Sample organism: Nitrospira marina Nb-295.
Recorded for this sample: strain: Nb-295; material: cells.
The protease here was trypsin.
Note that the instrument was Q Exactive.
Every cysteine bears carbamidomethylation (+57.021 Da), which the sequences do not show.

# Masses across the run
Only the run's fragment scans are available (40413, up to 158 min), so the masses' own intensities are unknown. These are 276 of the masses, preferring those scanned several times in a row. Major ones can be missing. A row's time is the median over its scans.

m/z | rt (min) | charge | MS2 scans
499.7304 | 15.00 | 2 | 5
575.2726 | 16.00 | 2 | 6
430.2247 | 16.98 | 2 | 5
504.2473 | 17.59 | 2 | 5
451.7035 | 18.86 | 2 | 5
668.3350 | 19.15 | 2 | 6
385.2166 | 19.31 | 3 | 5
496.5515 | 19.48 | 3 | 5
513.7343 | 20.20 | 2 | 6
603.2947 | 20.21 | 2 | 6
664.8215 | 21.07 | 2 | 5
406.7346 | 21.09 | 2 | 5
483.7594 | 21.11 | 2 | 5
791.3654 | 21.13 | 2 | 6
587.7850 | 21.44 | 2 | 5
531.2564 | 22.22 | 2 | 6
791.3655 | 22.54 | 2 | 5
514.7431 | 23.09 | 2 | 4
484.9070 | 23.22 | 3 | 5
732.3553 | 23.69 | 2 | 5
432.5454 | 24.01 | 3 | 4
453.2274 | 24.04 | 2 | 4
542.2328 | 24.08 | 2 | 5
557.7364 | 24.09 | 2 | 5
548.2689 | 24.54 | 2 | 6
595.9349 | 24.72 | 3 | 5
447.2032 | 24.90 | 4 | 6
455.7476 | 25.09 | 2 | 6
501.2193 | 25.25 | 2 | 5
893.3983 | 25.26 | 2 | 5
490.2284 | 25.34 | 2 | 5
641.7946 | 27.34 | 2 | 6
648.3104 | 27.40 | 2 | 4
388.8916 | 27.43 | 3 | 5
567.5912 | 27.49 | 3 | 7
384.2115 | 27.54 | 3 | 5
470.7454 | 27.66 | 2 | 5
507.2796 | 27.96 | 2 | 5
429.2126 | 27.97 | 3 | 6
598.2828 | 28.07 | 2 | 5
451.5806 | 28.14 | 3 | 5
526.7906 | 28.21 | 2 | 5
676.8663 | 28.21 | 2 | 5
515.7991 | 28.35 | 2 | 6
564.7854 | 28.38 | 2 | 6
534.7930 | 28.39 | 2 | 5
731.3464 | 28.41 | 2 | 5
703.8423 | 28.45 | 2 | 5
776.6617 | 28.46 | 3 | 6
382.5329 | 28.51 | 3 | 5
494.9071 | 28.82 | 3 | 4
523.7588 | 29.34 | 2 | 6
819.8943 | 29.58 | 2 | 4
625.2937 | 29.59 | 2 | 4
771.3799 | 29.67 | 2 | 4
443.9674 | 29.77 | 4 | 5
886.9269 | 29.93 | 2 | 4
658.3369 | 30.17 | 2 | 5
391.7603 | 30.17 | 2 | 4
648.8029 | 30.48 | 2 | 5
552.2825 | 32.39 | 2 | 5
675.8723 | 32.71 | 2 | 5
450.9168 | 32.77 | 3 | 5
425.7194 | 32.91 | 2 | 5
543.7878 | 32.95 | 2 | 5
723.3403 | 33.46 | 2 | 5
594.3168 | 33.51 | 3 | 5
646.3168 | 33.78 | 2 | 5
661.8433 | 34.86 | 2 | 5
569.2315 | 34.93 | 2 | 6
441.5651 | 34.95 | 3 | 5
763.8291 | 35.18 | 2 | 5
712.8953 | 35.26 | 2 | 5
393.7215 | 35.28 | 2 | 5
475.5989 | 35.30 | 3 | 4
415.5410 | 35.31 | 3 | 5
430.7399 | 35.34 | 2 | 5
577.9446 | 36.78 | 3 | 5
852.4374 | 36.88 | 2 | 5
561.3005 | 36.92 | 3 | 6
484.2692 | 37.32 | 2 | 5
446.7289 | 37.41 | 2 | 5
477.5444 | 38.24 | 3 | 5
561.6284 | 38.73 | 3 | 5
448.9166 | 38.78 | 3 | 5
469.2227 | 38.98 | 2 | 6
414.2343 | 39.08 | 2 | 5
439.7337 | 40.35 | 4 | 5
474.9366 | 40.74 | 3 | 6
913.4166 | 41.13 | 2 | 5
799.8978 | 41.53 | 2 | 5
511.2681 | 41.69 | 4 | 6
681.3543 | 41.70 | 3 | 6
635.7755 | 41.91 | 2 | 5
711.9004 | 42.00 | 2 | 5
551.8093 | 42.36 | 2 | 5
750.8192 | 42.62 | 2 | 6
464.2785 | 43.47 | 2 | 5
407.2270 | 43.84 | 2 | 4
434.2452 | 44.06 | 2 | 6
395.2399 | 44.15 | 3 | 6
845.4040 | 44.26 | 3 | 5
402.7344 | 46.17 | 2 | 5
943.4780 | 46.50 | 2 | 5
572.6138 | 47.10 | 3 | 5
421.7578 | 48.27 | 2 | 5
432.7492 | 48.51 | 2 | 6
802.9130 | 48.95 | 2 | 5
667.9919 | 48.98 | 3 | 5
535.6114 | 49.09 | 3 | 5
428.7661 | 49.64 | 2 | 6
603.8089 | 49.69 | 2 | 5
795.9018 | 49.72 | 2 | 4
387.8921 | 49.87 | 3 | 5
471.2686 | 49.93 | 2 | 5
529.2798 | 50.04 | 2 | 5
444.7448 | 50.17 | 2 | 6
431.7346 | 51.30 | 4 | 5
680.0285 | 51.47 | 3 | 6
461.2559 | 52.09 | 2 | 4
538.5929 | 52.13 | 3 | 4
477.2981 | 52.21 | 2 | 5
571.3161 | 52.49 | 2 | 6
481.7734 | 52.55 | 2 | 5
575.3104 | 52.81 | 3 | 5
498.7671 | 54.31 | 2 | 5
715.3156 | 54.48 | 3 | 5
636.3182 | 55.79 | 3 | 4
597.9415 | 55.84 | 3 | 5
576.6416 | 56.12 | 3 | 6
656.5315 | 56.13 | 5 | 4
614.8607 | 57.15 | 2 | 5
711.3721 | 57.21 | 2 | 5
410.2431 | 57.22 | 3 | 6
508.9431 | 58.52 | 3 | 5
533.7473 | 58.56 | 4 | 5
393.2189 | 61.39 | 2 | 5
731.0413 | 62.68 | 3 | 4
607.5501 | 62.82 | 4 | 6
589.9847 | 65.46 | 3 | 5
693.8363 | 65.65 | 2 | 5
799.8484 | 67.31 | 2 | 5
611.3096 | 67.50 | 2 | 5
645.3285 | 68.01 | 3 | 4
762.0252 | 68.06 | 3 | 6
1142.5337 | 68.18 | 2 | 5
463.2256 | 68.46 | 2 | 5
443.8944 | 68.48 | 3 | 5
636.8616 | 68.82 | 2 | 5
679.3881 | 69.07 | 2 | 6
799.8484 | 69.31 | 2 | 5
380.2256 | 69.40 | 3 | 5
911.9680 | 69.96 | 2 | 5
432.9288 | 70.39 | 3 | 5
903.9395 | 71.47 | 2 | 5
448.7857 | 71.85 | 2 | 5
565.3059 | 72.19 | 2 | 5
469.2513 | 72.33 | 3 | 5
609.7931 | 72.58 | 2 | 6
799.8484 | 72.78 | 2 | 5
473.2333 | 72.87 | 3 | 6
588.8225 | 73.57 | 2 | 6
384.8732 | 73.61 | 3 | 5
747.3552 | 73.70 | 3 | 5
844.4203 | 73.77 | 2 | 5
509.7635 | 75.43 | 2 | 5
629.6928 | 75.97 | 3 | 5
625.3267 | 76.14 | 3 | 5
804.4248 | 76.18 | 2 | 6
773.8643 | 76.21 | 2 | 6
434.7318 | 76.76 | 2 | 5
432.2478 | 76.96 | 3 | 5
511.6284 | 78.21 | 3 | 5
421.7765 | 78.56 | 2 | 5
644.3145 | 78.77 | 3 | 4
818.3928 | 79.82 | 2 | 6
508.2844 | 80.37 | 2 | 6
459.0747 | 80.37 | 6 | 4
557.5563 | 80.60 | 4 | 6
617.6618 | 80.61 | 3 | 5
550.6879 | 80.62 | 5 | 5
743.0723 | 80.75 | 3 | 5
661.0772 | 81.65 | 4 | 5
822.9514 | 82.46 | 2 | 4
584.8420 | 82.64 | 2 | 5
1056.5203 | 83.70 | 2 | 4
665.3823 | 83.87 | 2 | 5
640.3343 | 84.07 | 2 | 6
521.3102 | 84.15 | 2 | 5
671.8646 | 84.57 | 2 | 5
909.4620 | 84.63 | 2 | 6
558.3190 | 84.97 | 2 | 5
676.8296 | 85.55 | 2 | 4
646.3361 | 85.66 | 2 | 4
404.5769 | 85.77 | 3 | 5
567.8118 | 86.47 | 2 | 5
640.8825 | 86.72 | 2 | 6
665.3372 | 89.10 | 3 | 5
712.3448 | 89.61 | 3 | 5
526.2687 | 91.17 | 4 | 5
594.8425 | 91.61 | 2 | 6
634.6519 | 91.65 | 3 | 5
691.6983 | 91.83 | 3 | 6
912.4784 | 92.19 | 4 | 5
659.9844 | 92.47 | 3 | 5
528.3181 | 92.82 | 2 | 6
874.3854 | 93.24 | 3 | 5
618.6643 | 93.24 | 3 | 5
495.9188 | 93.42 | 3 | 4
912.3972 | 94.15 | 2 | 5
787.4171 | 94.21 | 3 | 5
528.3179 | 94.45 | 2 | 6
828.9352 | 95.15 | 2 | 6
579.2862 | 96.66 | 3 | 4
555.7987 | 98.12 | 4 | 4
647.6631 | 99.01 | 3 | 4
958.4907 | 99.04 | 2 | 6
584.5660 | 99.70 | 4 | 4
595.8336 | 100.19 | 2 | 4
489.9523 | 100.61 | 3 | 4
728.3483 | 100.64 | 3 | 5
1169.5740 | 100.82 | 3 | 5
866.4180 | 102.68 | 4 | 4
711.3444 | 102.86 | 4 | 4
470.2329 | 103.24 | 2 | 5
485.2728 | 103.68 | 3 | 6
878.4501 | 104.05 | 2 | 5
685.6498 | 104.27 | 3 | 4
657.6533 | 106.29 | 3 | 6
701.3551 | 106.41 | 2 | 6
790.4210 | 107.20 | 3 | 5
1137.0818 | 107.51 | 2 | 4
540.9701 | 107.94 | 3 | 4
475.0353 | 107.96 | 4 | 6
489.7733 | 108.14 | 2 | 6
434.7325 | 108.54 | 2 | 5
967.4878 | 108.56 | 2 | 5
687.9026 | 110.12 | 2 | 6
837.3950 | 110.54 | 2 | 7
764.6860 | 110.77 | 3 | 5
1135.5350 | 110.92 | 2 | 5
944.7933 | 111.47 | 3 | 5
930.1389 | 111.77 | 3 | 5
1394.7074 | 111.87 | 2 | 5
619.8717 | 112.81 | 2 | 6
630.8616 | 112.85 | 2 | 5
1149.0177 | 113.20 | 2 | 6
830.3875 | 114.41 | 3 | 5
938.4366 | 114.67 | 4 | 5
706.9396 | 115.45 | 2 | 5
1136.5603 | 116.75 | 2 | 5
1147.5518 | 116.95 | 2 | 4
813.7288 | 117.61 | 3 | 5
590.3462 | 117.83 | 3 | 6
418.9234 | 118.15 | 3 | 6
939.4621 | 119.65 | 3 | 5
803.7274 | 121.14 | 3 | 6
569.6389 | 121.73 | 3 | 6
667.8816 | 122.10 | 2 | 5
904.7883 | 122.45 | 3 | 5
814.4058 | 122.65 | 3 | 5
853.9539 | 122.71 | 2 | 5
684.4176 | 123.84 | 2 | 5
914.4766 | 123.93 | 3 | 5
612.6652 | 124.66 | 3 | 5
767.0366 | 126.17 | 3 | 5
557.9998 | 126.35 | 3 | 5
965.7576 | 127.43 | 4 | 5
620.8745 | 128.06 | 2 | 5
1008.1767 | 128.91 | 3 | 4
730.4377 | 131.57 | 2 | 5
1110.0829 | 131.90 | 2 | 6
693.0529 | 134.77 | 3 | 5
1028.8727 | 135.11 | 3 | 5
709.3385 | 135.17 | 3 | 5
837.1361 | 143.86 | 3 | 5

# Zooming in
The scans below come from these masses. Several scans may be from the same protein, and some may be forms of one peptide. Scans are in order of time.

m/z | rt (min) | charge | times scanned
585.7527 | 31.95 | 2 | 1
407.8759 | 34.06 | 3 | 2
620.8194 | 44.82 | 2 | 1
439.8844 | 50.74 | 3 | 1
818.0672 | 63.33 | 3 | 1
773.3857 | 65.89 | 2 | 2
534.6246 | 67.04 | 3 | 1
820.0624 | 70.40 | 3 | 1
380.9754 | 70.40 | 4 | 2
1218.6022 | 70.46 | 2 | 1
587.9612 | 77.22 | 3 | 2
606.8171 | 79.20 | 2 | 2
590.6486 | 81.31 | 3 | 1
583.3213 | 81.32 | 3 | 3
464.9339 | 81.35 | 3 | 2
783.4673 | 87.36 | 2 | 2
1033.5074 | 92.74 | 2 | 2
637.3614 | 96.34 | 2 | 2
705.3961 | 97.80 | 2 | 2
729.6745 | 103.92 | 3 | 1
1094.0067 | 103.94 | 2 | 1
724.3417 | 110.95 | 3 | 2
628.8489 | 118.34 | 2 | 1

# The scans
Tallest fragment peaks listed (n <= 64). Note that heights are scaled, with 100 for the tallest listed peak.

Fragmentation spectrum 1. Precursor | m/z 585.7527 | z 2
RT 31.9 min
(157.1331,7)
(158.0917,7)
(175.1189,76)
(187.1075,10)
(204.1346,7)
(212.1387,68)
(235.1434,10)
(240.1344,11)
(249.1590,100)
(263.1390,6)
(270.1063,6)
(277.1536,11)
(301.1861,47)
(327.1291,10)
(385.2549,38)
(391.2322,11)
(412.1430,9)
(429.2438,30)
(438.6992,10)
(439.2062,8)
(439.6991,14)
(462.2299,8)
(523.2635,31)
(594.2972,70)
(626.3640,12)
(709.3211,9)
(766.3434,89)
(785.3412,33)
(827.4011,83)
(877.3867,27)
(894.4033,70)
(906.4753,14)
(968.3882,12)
Peak annotations: no assignments
Top hit: no reliable match

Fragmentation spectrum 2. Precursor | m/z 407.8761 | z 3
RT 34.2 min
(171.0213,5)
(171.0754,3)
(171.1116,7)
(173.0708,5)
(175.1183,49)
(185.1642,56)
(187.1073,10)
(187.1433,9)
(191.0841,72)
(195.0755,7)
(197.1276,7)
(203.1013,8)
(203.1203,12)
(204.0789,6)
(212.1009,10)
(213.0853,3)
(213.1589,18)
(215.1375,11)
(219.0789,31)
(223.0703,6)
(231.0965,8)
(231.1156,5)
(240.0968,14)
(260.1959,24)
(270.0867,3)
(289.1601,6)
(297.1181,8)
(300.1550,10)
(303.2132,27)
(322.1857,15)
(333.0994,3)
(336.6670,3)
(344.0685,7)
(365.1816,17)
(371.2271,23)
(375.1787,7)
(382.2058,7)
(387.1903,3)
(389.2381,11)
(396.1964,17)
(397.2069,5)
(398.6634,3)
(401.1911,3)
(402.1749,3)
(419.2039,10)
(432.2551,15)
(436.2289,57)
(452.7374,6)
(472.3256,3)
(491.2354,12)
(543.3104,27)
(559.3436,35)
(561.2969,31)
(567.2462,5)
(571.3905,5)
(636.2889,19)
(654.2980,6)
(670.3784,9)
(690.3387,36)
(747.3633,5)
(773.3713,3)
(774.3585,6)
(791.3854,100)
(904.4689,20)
Peak annotations: no assignments
Top hit: no confident match

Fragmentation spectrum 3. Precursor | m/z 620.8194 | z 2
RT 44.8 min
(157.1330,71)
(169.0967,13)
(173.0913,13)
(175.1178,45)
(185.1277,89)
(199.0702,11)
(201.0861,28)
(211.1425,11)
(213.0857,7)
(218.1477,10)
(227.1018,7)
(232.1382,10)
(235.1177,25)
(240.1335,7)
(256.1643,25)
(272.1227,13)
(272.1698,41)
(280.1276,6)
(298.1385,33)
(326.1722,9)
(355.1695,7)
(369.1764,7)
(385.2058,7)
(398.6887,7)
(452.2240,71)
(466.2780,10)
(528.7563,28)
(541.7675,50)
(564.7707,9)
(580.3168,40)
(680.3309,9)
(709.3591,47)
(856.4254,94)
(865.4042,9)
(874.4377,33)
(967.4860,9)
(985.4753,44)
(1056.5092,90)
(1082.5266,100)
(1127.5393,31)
Peak annotations: [(856.4254, "y6"), (1056.5092, "y8"), (185.1277, "b2"), (157.1330, "a2"), (709.3591, "y5"), (175.1178, "y1"), (985.4753, "y7"), (580.3168, "y4"), (1127.5393, "y9"), (201.0861, "int. AE"), (528.7563, "y8^2"), (256.1643, "b3"), (173.0913, "int. AE-CO"), (272.1227, "int. AAE"), (466.2780, "y3"), (385.2058, "b4")]
Top hit: LAAEFENYKR
Certainty: 0.99
Other contenders: -
Protein: Protein GrpE (grpE, A0A0K2GD65, Nitrospira moscoviensis)

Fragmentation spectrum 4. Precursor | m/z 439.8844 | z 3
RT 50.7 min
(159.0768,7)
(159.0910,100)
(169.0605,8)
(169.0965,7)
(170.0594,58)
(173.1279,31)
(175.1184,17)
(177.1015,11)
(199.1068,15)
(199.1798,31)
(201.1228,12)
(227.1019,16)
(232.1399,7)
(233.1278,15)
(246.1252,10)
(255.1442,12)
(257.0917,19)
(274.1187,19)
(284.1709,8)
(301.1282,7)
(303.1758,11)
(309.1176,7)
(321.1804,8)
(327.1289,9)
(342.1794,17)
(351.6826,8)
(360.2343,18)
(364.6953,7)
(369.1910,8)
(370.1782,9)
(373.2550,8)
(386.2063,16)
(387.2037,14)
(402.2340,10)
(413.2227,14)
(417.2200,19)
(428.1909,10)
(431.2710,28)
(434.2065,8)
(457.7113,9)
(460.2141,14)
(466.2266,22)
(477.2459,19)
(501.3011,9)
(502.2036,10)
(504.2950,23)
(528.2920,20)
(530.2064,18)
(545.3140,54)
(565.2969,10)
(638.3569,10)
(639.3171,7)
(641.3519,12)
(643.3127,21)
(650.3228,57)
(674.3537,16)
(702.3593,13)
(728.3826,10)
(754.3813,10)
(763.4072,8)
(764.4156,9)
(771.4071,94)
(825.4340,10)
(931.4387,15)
Peak annotations: [(159.0910, "immonium W"), (771.4071, "y7"), (545.3140, "y5"), (173.1279, "int. SL-CO"), (431.2710, "y4"), (466.2266, "y8^2"), (528.2920, "y5-NH3"), (274.1187, "b2"), (360.2343, "y3"), (227.1019, "int. PE"), (386.2063, "y7^2"), (674.3537, "y6"), (199.1068, "int. PE-CO"), (931.4387, "y8"), (387.2037, "b3"), (201.1228, "int. SL"), (754.3813, "y7-NH3"), (246.1252, "a2"), (457.7113, "y8-NH3^2"), (434.2065, "precursor-NH3^3"), (369.1910, "b3-H2O")]
Top hit: WSLCPENAGRK
Certainty: 0.99
Other contenders: -
Protein: Plastocyanin-like domain-containing protein (NSPZN2_160026, A0ABN7LIR6, Nitrospira defluvii)

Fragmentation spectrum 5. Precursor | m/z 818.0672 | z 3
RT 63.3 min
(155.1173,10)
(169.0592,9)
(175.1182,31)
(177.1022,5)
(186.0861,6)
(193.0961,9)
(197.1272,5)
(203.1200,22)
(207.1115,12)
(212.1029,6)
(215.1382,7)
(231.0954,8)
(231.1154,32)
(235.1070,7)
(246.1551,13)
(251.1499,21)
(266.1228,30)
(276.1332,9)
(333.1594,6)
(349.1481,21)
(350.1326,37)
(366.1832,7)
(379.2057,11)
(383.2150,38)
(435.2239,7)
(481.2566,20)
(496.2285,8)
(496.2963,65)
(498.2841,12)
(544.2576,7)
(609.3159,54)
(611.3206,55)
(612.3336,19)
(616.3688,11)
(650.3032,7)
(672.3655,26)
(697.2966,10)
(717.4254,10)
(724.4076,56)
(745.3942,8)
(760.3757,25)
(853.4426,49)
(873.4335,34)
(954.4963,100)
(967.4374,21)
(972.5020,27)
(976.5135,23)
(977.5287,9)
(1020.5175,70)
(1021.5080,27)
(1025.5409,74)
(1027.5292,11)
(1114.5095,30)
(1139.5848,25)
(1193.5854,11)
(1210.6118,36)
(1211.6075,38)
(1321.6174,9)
Peak annotations: [(954.4963, "y8"), (1025.5409, "y9"), (496.2963, "y4"), (724.4076, "y6"), (611.3206, "y5"), (609.3159, "b5"), (853.4426, "y7"), (1211.6075, "y11 13C"), (383.2150, "y3"), (1210.6118, "y11"), (231.1154, "b2"), (175.1182, "y1"), (266.1228, "int. HQ"), (1114.5095, "b10"), (203.1200, "a2"), (251.1499, "int. IH"), (967.4374, "b9"), (481.2566, "b4"), (246.1551, "y2"), (379.2057, "int. IHQ"), (1193.5854, "y11-NH3"), (276.1332, "int. FQ"), (231.0954, "int. TE"), (650.3032, "b12^2"), (366.1832, "y3-NH3"), (186.0861, "int. QG")]
Top hit: VMIHQPM(ox)GGFQGQATEIDIHAR
Certainty: 0.99
Other contenders: -
Protein: ATP-dependent Clp protease proteolytic subunit (clpP, D8P9Y3, Nitrospira defluvii)

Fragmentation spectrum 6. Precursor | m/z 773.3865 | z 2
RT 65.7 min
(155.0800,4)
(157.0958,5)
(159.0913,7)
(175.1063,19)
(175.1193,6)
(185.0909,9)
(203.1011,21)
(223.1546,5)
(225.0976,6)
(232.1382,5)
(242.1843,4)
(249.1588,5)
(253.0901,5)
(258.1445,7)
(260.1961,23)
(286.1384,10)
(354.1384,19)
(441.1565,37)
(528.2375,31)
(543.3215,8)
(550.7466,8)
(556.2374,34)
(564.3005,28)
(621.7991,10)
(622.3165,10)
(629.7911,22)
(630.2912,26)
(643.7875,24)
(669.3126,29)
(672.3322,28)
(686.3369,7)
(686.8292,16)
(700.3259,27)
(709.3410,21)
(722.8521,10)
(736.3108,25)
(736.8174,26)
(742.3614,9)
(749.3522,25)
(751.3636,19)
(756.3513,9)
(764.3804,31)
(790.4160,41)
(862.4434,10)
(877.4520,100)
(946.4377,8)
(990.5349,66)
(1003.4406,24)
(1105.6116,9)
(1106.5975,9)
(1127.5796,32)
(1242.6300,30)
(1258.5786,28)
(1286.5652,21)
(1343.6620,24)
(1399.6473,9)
Peak annotations: no assignments
Top hit: no reliable match

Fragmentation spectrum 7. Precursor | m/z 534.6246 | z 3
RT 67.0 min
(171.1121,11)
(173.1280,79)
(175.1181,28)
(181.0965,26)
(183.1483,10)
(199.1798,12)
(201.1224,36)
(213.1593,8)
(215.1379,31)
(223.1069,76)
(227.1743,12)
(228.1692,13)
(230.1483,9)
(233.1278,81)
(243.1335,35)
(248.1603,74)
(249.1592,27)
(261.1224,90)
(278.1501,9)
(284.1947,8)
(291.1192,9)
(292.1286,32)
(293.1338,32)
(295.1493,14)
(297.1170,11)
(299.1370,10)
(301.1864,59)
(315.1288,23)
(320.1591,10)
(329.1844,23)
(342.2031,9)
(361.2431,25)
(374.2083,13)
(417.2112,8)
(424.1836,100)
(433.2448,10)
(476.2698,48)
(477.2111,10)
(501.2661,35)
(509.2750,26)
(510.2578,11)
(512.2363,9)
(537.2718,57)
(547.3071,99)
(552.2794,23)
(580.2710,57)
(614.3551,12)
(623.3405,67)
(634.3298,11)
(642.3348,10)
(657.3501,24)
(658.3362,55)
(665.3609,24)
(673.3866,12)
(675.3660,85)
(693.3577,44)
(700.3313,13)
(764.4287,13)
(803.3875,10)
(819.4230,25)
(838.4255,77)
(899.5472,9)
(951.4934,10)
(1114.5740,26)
Peak annotations: [(424.1836, "int. PYY"), (547.3071, "y5"), (675.3660, "y6"), (838.4255, "y7"), (248.1603, "y2"), (537.2718, "int. PYYL"), (658.3362, "y6-NH3"), (476.2698, "y4"), (1114.5740, "y9"), (361.2431, "y3"), (657.3501, "y6-H2O"), (329.1844, "y6-H2O^2"), (552.2794, "int. KPYY"), (315.1288, "int. QAD"), (374.2083, "b6-NH3^2"), (764.4287, "b6"), (700.3313, "int. PYYLY"), (228.1692, "b2"), (230.1483, "y2-H2O")]
Top hit: VKPYYLYQADLTK
Certainty: 0.99
Other contenders: -
Protein: L-lysine 2,3-aminomutase (kamA, A0ABM8RI45, Nitrospira defluvii)

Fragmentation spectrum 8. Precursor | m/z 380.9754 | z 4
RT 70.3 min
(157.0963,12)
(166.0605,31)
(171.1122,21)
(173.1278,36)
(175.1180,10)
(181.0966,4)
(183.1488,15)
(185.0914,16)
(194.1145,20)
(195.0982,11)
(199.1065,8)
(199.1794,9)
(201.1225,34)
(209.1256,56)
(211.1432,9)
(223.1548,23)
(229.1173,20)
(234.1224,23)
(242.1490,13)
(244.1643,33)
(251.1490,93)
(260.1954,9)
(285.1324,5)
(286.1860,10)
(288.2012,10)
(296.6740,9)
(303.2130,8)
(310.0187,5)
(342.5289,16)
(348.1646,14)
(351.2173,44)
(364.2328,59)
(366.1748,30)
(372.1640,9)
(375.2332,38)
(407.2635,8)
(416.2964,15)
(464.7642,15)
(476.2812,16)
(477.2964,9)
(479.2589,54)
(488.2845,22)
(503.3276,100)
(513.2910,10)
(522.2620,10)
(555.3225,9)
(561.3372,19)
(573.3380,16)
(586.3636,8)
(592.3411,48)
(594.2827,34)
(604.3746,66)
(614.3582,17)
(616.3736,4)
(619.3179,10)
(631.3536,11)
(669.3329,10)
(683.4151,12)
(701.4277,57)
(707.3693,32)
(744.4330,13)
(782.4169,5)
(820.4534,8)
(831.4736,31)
Peak annotations: no assignments
Top hit: not identified

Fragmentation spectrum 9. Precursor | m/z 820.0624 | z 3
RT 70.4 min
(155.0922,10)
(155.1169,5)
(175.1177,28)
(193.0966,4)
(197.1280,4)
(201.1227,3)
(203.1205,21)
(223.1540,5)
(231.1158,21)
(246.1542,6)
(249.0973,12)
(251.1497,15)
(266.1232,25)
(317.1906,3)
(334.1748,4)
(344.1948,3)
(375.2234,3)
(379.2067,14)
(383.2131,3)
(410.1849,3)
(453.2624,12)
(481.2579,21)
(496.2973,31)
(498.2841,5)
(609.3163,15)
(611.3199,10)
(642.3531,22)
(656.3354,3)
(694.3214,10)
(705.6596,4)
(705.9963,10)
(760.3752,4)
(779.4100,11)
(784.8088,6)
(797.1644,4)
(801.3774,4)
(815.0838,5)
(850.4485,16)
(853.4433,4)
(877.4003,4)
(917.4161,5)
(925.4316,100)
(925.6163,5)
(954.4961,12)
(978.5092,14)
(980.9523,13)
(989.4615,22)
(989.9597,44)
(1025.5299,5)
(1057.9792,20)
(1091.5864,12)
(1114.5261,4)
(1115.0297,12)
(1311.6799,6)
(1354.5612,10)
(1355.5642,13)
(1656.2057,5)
Peak annotations: no assignments
Top hit: unassigned

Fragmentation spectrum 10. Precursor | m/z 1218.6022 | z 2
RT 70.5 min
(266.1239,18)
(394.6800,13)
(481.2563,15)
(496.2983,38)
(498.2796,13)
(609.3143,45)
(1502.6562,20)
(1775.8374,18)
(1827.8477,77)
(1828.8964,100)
Relative to scan 5, this peptide measures about 15.99 Da lighter. Recurring here: that scan's b4, b5 and y4.
Peak annotations: [(1827.8477, "y17"), (609.3143, "b5"), (496.2983, "y4"), (266.1239, "int. HQ"), (481.2563, "b4")]
Top hit: VMIHQPMGGFQGQATEIDIHAR
Certainty: 0.60
Other contenders: -
Protein: ATP-dependent Clp protease proteolytic subunit (clpP, D8P9Y3, Nitrospira defluvii), if the peptide is right

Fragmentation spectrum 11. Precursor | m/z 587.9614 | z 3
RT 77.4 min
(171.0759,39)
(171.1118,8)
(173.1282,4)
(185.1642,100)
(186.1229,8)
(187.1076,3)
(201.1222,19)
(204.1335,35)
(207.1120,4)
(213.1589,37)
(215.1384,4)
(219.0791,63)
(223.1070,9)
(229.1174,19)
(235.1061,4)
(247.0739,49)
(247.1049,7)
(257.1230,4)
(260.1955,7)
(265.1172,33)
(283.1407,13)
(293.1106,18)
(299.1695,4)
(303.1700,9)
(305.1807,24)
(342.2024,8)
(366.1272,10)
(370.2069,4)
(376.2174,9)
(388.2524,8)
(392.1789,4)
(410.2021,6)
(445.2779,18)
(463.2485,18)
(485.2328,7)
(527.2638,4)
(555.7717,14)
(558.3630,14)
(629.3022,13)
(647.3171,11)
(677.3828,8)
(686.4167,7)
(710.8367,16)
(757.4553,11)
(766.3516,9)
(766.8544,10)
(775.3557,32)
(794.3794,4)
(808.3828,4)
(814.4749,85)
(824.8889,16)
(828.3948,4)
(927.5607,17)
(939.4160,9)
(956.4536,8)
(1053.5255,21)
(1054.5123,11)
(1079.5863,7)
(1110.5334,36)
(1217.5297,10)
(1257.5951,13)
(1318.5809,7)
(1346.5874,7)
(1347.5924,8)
Peak annotations: [(185.1642, "a2"), (213.1589, "b2"), (1110.5334, "y12"), (204.1335, "y2"), (265.1172, "int. EY-CO"), (775.3557, "y15^2"), (305.1807, "y3"), (1053.5255, "y11"), (229.1174, "int. VE"), (201.1222, "int. IS"), (463.2485, "y5"), (293.1106, "int. EY"), (824.8889, "y16^2"), (710.8367, "y14^2"), (555.7717, "y12^2"), (629.3022, "y13^2"), (283.1407, "int. GPGA"), (1257.5951, "y13"), (766.8544, "y15-NH3^2"), (766.3516, "y15-H2O^2"), (376.2174, "y4"), (956.4536, "y10"), (342.2024, "b3"), (186.1229, "y2-H2O"), (677.3828, "y7"), (828.3948, "y8"), (527.2638, "y11^2"), (173.1282, "int. IS-CO"), (215.1384, "int. TI"), (392.1789, "int. VEY"), (187.1076, "y2-NH3")]
Top hit: IVEYFGPGAETISATGK with a sodium ion in place of a proton (+21.982 Da); the site is not settled
Certainty: 0.90
Other contenders: -
Protein: Aconitate hydratase A (acnA, A0A0K2G845, Nitrospira moscoviensis)

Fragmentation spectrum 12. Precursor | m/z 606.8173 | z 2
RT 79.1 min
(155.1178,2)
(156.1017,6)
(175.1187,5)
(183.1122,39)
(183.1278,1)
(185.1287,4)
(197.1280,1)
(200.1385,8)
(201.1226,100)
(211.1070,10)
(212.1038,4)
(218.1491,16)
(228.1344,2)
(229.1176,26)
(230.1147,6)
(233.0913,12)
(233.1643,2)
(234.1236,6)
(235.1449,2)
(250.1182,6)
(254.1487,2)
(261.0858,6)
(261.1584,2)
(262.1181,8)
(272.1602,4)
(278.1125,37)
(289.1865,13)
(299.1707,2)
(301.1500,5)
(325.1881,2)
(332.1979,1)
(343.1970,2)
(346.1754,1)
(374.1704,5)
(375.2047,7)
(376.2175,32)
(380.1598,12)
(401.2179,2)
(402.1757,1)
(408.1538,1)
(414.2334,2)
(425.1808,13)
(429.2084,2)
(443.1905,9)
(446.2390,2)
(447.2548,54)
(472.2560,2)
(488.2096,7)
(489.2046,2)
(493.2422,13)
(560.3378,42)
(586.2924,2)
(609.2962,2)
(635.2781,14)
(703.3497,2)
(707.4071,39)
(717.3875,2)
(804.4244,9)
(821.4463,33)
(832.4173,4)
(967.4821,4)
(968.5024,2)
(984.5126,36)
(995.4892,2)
Peak annotations: [(201.1226, "a2"), (447.2548, "y5"), (560.3378, "y6"), (707.4071, "y7"), (278.1125, "int. YN"), (984.5126, "y9"), (821.4463, "y8"), (376.2175, "y4"), (229.1176, "b2"), (218.1491, "y2"), (635.2781, "b5-H2O"), (289.1865, "y3"), (425.1808, "int. YNF"), (211.1070, "b2-H2O"), (804.4244, "y8-NH3"), (262.1181, "int. NF"), (200.1385, "y2-H2O"), (375.2047, "int. NFL"), (488.2096, "b4-H2O"), (230.1147, "int. ASA"), (234.1236, "int. NF-CO"), (250.1182, "int. YN-CO"), (374.1704, "b3-H2O"), (301.1500, "int. ASAA"), (212.1038, "int. ASA-H2O"), (967.4821, "y9-NH3"), (272.1602, "y3-NH3"), (185.1287, "int. LA"), (261.1584, "int. FL"), (446.2390, "int. NFLA"), (343.1970, "int. LASA"), (233.1643, "int. FL-CO"), (995.4892, "b9"), (332.1979, "int. FLA")]
Top hit: EVYNFLASAAK
Certainty: 0.99
Other contenders: -
Protein: a variant or close relative of Aconitate hydratase A (acnA, A0A0K2G845, Nitrospira moscoviensis)

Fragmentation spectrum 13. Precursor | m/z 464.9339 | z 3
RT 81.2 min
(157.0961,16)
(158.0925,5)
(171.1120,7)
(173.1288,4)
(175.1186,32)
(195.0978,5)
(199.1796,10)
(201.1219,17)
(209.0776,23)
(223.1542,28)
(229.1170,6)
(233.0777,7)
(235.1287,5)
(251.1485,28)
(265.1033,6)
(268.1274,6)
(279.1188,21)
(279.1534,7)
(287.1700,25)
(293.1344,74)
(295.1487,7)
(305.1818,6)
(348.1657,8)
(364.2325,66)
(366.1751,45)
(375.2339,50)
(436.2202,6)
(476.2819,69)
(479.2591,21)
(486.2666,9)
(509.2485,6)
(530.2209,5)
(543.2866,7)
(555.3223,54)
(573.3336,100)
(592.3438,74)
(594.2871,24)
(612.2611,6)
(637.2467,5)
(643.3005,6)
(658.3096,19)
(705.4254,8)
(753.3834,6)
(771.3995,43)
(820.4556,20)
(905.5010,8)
Peak annotations: no assignments
Top hit: unknown

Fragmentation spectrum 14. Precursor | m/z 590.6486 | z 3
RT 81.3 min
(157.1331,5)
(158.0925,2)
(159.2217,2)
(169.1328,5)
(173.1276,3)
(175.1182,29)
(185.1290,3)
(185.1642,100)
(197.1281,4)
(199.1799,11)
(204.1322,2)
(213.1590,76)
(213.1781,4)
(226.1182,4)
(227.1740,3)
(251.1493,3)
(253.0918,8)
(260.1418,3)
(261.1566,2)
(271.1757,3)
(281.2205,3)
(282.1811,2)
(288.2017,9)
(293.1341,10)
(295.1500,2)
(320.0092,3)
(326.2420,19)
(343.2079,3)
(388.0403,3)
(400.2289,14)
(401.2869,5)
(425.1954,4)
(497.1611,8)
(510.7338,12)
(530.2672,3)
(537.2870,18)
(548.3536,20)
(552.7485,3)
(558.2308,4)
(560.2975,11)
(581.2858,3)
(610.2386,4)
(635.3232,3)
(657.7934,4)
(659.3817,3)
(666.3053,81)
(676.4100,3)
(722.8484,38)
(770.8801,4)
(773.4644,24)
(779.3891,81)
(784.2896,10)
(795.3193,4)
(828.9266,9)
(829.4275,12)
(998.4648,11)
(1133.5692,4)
Peak annotations: [(185.1642, "a2"), (666.3053, "y12^2"), (779.3891, "y14^2"), (213.1590, "b2"), (722.8484, "y13^2"), (175.1182, "y1"), (326.2420, "b3"), (537.2870, "y5"), (400.2289, "y4"), (829.4275, "y15^2 13C"), (510.7338, "y9^2"), (199.1799, "int. IL-CO"), (828.9266, "y15^2"), (169.1328, "int. PV-CO"), (657.7934, "y12-NH3^2"), (226.1182, "int. GPA"), (197.1281, "int. PV"), (770.8801, "y14-NH3^2"), (343.2079, "y3"), (227.1740, "int. IL"), (158.0925, "y1-NH3")]
Top hit: LVILPVDQGFEHGPAR with a sodium ion in place of a proton (+21.982 Da) (unlocalised)
Certainty: 0.90
Other contenders: -
Protein: fructose-bisphosphate aldolase (fbaB, A0A0K2GFX6, Nitrospira moscoviensis)

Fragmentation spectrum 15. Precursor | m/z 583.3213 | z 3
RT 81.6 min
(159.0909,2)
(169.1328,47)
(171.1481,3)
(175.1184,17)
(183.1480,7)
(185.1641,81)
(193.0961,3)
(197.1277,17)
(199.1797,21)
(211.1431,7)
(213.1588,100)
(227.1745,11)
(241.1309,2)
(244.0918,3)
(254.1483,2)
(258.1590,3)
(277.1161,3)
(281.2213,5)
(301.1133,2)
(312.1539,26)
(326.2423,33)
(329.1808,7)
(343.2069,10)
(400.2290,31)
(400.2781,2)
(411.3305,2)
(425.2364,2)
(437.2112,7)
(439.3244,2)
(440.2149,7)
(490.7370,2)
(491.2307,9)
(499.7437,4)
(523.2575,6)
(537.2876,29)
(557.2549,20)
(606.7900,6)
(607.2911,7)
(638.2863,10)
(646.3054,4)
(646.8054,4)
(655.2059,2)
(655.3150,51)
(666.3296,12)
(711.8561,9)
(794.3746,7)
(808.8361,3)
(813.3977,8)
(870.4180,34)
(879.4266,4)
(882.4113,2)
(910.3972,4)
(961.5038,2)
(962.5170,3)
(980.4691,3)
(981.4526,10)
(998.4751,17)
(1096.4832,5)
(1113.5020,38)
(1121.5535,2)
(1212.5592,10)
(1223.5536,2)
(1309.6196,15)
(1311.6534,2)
Compared with scan 14, this peptide measures about 21.98 Da lighter. The peaks in common include scan 14's b2, b3, y1, y3, y4 and y5. Moved by the same mass, divided by the ion's charge: that scan's y9^2 to 499.7437, y12^2 to 655.3150, y13^2 to 711.8561.
Peak annotations: [(213.1588, "b2"), (185.1641, "a2"), (655.3150, "y12^2"), (169.1328, "int. PV-CO"), (1113.5020, "y10"), (870.4180, "y8"), (326.2423, "b3"), (400.2290, "y4"), (537.2876, "y5"), (312.1539, "int. PVD"), (199.1797, "int. IL-CO"), (557.2549, "y10^2"), (197.1277, "int. PV"), (998.4751, "y9"), (175.1184, "y1"), (1309.6196, "y12"), (666.3296, "y6"), (227.1745, "int. IL"), (981.4526, "y9-NH3"), (343.2069, "y3"), (711.8561, "y13^2"), (491.2307, "y9-NH3^2"), (813.3977, "y7"), (607.2911, "y11^2 13C"), (183.1480, "int. LP-CO"), (440.2149, "int. PVDQ"), (211.1431, "int. LP"), (606.7900, "y11^2"), (1096.4832, "y10-NH3"), (499.7437, "y9^2"), (646.8054, "y12-NH3^2"), (646.3054, "y12-H2O^2"), (980.4691, "y9-H2O"), (277.1161, "int. FE"), (244.0918, "int. DQ"), (301.1133, "int. DQG"), (439.3244, "b4"), (425.2364, "int. LPVD"), (411.3305, "a4"), (490.7370, "y9-H2O^2")]
Top hit: LVILPVDQGFEHGPAR
Certainty: 0.99
Other contenders: -
Protein: fructose-bisphosphate aldolase (fbaB, A0A0K2GFX6, Nitrospira moscoviensis)

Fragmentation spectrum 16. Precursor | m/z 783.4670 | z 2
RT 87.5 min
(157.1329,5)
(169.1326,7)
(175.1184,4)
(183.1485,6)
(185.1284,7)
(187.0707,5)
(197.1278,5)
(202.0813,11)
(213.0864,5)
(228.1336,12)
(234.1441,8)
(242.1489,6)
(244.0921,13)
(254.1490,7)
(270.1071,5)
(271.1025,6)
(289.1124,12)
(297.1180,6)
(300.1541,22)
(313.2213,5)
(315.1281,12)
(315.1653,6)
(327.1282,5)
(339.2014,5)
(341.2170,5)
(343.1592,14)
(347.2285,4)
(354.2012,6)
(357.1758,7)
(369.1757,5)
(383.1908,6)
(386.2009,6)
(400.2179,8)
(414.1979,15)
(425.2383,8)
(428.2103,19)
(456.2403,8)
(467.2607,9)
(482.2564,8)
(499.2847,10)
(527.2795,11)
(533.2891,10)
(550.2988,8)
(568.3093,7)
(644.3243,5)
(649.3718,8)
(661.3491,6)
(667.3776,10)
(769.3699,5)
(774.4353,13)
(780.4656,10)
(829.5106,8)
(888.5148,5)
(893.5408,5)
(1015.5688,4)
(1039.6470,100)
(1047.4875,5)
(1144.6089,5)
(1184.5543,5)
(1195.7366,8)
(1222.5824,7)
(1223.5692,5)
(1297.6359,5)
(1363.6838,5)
Peak annotations: [(1039.6470, "y10"), (300.1541, "b3"), (428.2103, "b5"), (343.1592, "int. DAGV"), (244.0921, "int. DAG"), (228.1336, "int. AGV"), (315.1281, "int. ADAG"), (527.2795, "b6"), (499.2847, "a6"), (467.2607, "int. PLGAQ"), (400.2179, "a5"), (829.5106, "y8"), (1195.7366, "y12"), (185.1284, "b2"), (568.3093, "int. PLGAQT"), (254.1490, "int. GVP"), (242.1489, "int. LGA"), (339.2014, "int. PLGA"), (157.1329, "a2")]
Top hit: LADAGVPLGAQTVLLK
Certainty: 0.85
Other contenders: -
Protein: L-lysine 2,3-aminomutase (kamA, A0ABM8RI45, Nitrospira defluvii)

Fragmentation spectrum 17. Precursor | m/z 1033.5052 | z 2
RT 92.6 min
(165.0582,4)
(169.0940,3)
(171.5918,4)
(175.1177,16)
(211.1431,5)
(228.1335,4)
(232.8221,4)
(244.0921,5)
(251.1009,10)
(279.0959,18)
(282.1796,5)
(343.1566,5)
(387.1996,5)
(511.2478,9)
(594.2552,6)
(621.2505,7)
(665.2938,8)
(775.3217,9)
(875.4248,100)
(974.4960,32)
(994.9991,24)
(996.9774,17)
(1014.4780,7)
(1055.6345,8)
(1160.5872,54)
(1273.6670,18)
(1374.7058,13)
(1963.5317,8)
Peak annotations: [(875.4248, "y8"), (1160.5872, "y11"), (974.4960, "y9"), (279.0959, "b2"), (1273.6670, "y12"), (1374.7058, "y13"), (251.1009, "a2"), (775.3217, "b7-H2O"), (511.2478, "int. PIAND"), (665.2938, "y6"), (621.2505, "b5"), (594.2552, "y5"), (244.0921, "int. NE"), (211.1431, "int. PI"), (282.1796, "int. PIA"), (343.1566, "int. VNE")]
Top hit: DYVNEATISVVPIANDAM(ox)K
Certainty: 0.99
Other contenders: -
Protein: Ribonuclease Y (rny, A0ABM8RJZ5, Nitrospira defluvii)

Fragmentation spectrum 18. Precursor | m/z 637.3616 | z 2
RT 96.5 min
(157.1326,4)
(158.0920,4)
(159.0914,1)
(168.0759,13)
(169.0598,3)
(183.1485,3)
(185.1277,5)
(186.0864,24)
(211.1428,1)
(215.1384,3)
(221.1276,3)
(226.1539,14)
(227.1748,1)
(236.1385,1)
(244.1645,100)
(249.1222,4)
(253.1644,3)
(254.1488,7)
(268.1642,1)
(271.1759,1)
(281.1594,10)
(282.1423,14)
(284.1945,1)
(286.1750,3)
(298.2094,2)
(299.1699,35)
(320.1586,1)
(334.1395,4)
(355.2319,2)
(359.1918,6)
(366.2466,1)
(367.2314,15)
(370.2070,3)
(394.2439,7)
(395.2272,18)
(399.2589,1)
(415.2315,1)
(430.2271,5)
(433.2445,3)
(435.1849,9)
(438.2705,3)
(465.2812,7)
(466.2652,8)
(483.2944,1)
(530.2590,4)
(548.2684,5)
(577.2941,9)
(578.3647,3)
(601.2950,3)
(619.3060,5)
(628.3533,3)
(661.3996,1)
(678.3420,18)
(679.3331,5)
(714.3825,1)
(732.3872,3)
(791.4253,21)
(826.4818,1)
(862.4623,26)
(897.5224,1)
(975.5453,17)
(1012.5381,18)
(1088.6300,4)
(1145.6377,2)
Peak annotations: [(244.1645, "y2"), (299.1699, "b3"), (862.4623, "y8"), (186.0864, "b2"), (791.4253, "y7"), (678.3420, "y6"), (1012.5381, "b10-H2O"), (395.2272, "b4-NH3"), (975.5453, "y9"), (226.1539, "y2-H2O"), (282.1423, "b3-NH3"), (168.0759, "b2-H2O"), (281.1594, "b3-H2O"), (577.2941, "y5"), (435.1849, "int. TFAD"), (466.2652, "b5-NH3"), (465.2812, "b5-H2O"), (394.2439, "b4-H2O"), (359.1918, "y3"), (430.2271, "y4"), (185.1277, "int. LA"), (334.1395, "int. FAD"), (158.0920, "a2"), (157.1326, "int. LA-CO"), (249.1222, "int. TF"), (1088.6300, "y10"), (578.3647, "b6-H2O"), (215.1384, "int. LT"), (221.1276, "int. TF-CO"), (169.0598, "b2-NH3"), (286.1750, "int. ALT"), (628.3533, "precursor-H2O^2"), (433.2445, "int. ALTF"), (298.2094, "int. ILA"), (355.2319, "int. GILA"), (271.1759, "a3"), (227.1748, "int. IL"), (320.1586, "int. TFA"), (483.2944, "b5"), (826.4818, "b8-H2O"), (399.2589, "int. LALT"), (897.5224, "b9-H2O"), (268.1642, "int. ALT-H2O"), (284.1945, "int. GIL")]
Top hit: QGILALTFADPK
Certainty: 0.99
Other contenders: -
Protein: a variant or close relative of Aconitate hydratase A (acnA, A0A0K2G845, Nitrospira moscoviensis)

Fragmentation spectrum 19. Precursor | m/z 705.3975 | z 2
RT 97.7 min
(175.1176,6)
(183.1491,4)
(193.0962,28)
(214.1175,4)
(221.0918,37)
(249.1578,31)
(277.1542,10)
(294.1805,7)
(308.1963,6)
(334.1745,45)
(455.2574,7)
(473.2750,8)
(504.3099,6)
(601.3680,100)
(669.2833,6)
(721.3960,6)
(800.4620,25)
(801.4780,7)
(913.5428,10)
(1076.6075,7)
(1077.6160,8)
Peak annotations: [(601.3680, "y5"), (334.1745, "b3"), (221.0918, "b2"), (193.0962, "a2"), (800.4620, "y7"), (277.1542, "y2-NH3"), (913.5428, "y8"), (1077.6160, "y9 13C"), (1076.6075, "y9"), (294.1805, "y2"), (308.1963, "int. PPL"), (504.3099, "y4")]
Top hit: GYIYIAQPPLFK
Certainty: 0.99
Other contenders: -
Protein: a variant or close relative of DNA gyrase subunit B (gyrB, A0A0K2G792, Nitrospira moscoviensis)

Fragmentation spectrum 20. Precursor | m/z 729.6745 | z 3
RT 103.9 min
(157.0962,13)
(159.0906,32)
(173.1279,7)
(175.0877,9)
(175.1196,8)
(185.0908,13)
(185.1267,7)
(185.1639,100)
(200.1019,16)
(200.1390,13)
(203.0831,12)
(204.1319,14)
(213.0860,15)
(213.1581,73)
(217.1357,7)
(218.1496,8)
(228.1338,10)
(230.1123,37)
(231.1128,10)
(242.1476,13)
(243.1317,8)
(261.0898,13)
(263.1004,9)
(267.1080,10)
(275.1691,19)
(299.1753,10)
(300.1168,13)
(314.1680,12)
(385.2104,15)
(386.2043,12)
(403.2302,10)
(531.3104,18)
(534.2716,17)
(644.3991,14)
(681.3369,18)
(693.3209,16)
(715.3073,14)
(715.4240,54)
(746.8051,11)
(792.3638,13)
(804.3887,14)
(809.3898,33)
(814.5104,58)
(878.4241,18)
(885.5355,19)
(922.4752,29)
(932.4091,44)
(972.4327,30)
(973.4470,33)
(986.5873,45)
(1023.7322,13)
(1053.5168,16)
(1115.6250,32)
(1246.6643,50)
Peak annotations: [(932.4091, "b9"), (809.3898, "y7"), (922.4752, "y8"), (275.1691, "y3"), (681.3369, "y6"), (534.2716, "y5"), (1053.5168, "y9"), (204.1319, "y2"), (715.3073, "b7-H2O"), (792.3638, "y7-NH3"), (386.2043, "y4-NH3"), (403.2302, "y4")]
Top hit: VAM(ox)QDATAQMAMLQFMQAGK
Certainty: 0.90
Other contenders: -
Protein: Aconitate hydratase A (acnA, A0A0K2G845, Nitrospira moscoviensis)

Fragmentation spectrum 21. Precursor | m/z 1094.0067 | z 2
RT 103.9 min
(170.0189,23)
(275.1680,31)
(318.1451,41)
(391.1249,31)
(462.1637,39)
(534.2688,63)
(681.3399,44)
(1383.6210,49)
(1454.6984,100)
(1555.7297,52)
Same neutral mass as scan 20, at another charge and at about the same time. Shared peaks include that scan's y3, y5 and y6.
Peak annotations: [(1454.6984, "y13"), (534.2688, "y5"), (1555.7297, "y14"), (681.3399, "y6"), (318.1451, "b3"), (462.1637, "int. AM(ox)QD"), (391.1249, "int. M(ox)QD"), (275.1680, "y3")]
Top hit: VAM(ox)QDATAQMAMLQFMQAGK
Certainty: 0.90
Other contenders: -
Protein: Aconitate hydratase A (acnA, A0A0K2G845, Nitrospira moscoviensis)

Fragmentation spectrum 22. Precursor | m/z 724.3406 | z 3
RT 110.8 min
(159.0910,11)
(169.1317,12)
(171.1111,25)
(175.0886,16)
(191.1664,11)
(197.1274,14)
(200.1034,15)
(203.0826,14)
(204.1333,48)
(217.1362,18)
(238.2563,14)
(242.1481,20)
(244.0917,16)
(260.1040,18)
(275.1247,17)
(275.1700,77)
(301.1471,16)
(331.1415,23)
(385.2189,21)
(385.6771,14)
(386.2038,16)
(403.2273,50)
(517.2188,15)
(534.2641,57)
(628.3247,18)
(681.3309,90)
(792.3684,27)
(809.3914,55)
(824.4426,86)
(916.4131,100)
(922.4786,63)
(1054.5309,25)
Relative to scan 21, the neutral mass is about 16.00 Da lighter. The peaks in common include that scan's y3, y5 and y6.
Peak annotations: [(916.4131, "b9"), (681.3309, "y6"), (275.1700, "y3"), (922.4786, "y8"), (534.2641, "y5"), (809.3914, "y7"), (403.2273, "y4"), (204.1333, "y2"), (792.3684, "y7-NH3"), (171.1111, "b2"), (331.1415, "int. AMQ"), (385.2189, "y4-H2O"), (242.1481, "int. LQ"), (260.1040, "int. MQ"), (175.0886, "int. AM-CO"), (301.1471, "int. TAQ"), (244.0917, "int. QD"), (386.2038, "y4-NH3"), (200.1034, "int. AQ"), (203.0826, "int. AM")]
Top hit: VAMQDATAQMAMLQFMQAGK
Certainty: 0.90
Other contenders: -
Protein: Aconitate hydratase A (acnA, A0A0K2G845, Nitrospira moscoviensis)

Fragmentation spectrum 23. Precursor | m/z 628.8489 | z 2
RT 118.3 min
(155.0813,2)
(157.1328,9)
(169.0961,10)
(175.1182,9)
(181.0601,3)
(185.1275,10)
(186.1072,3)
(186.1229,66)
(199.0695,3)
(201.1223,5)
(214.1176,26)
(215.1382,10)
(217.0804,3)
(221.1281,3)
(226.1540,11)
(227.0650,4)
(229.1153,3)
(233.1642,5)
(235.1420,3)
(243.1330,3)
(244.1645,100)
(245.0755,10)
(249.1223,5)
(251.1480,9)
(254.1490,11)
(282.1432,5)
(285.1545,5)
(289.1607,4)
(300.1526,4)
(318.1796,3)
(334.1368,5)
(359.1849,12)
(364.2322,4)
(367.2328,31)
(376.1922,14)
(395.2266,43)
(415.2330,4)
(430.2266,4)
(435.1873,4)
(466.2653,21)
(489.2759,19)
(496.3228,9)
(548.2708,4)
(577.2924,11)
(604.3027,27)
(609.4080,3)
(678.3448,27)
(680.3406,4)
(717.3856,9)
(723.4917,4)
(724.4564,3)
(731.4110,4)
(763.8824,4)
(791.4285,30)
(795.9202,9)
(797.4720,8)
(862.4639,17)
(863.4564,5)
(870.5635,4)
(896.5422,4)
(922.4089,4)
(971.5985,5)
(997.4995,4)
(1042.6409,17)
Compared with scan 18, the neutral mass is about 17.03 Da lighter. Shared peaks include that scan's y2, y4, y5, y6, y7 and y8. Moved by the same mass: that scan's b3 to 282.1432, b5 to 466.2653.
Peak annotations: [(244.1645, "y2"), (395.2266, "b4"), (367.2328, "a4"), (791.4285, "y7"), (678.3448, "y6"), (466.2653, "b5"), (862.4639, "y8"), (577.2924, "y5"), (254.1490, "a3"), (226.1540, "y2-H2O"), (282.1432, "b3"), (334.1368, "int. FAD"), (430.2266, "y4"), (435.1873, "int. TFAD")]
Top hit: (pyro)-QGILALTFADPK
Certainty: 0.99
Other contenders: -
Protein: a variant or close relative of Aconitate hydratase A (acnA, A0A0K2G845, Nitrospira moscoviensis)

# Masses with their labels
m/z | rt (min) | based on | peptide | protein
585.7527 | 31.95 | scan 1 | unassigned | -
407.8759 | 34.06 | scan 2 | unassigned | -
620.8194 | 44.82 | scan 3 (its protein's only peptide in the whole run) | LAAEFENYKR | grpE (rests on one peptide)
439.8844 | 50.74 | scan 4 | WSLCPENAGRK | Plastocyanin-like domain-containing protein (A0ABN7LIR6)
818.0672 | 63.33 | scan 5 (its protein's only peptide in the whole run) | VMIHQPM(ox)GGFQGQATEIDIHAR | clpP (rests on one peptide)
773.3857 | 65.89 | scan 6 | unassigned | -
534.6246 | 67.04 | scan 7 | VKPYYLYQADLTK | kamA
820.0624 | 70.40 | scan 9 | unassigned | -
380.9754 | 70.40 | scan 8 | unassigned | -
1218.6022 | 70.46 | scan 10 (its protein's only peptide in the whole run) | VMIHQPMGGFQGQATEIDIHAR (uncertain) | clpP, if the peptide is right (rests on one peptide)
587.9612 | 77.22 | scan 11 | IVEYFGPGAETISATGK and a sodium ion in place of a proton (+21.982 Da), position not fixed by the fragments | acnA
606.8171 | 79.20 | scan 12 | EVYNFLASAAK | a variant or close relative of acnA
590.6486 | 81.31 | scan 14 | LVILPVDQGFEHGPAR, carrying a sodium ion in place of a proton (+21.982 Da) at an undetermined site | fbaB
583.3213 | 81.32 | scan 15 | LVILPVDQGFEHGPAR | fbaB
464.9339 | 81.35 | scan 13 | unassigned | -
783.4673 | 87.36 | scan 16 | LADAGVPLGAQTVLLK | kamA
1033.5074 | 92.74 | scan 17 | DYVNEATISVVPIANDAM(ox)K | rny
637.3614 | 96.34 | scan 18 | QGILALTFADPK | a variant or close relative of acnA
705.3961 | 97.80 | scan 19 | GYIYIAQPPLFK | a variant or close relative of gyrB
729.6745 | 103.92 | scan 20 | VAM(ox)QDATAQMAMLQFMQAGK | acnA
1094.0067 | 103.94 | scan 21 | VAM(ox)QDATAQMAMLQFMQAGK | acnA
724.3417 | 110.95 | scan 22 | VAMQDATAQMAMLQFMQAGK | acnA
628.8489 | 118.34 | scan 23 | (pyro)-QGILALTFADPK | a variant or close relative of acnA

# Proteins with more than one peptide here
- Scans 7 and 16: 2 peptides of L-lysine 2,3-aminomutase (kamA, A0ABM8RI45, Nitrospira defluvii). These scans cover residues 225-240 and 261-273 of its 377 residues.
- Scans 11, 12, 18, 20, 21, 22 and 23: 4 peptides of Aconitate hydratase A (acnA, A0A0K2G845, Nitrospira moscoviensis) or of its close relatives.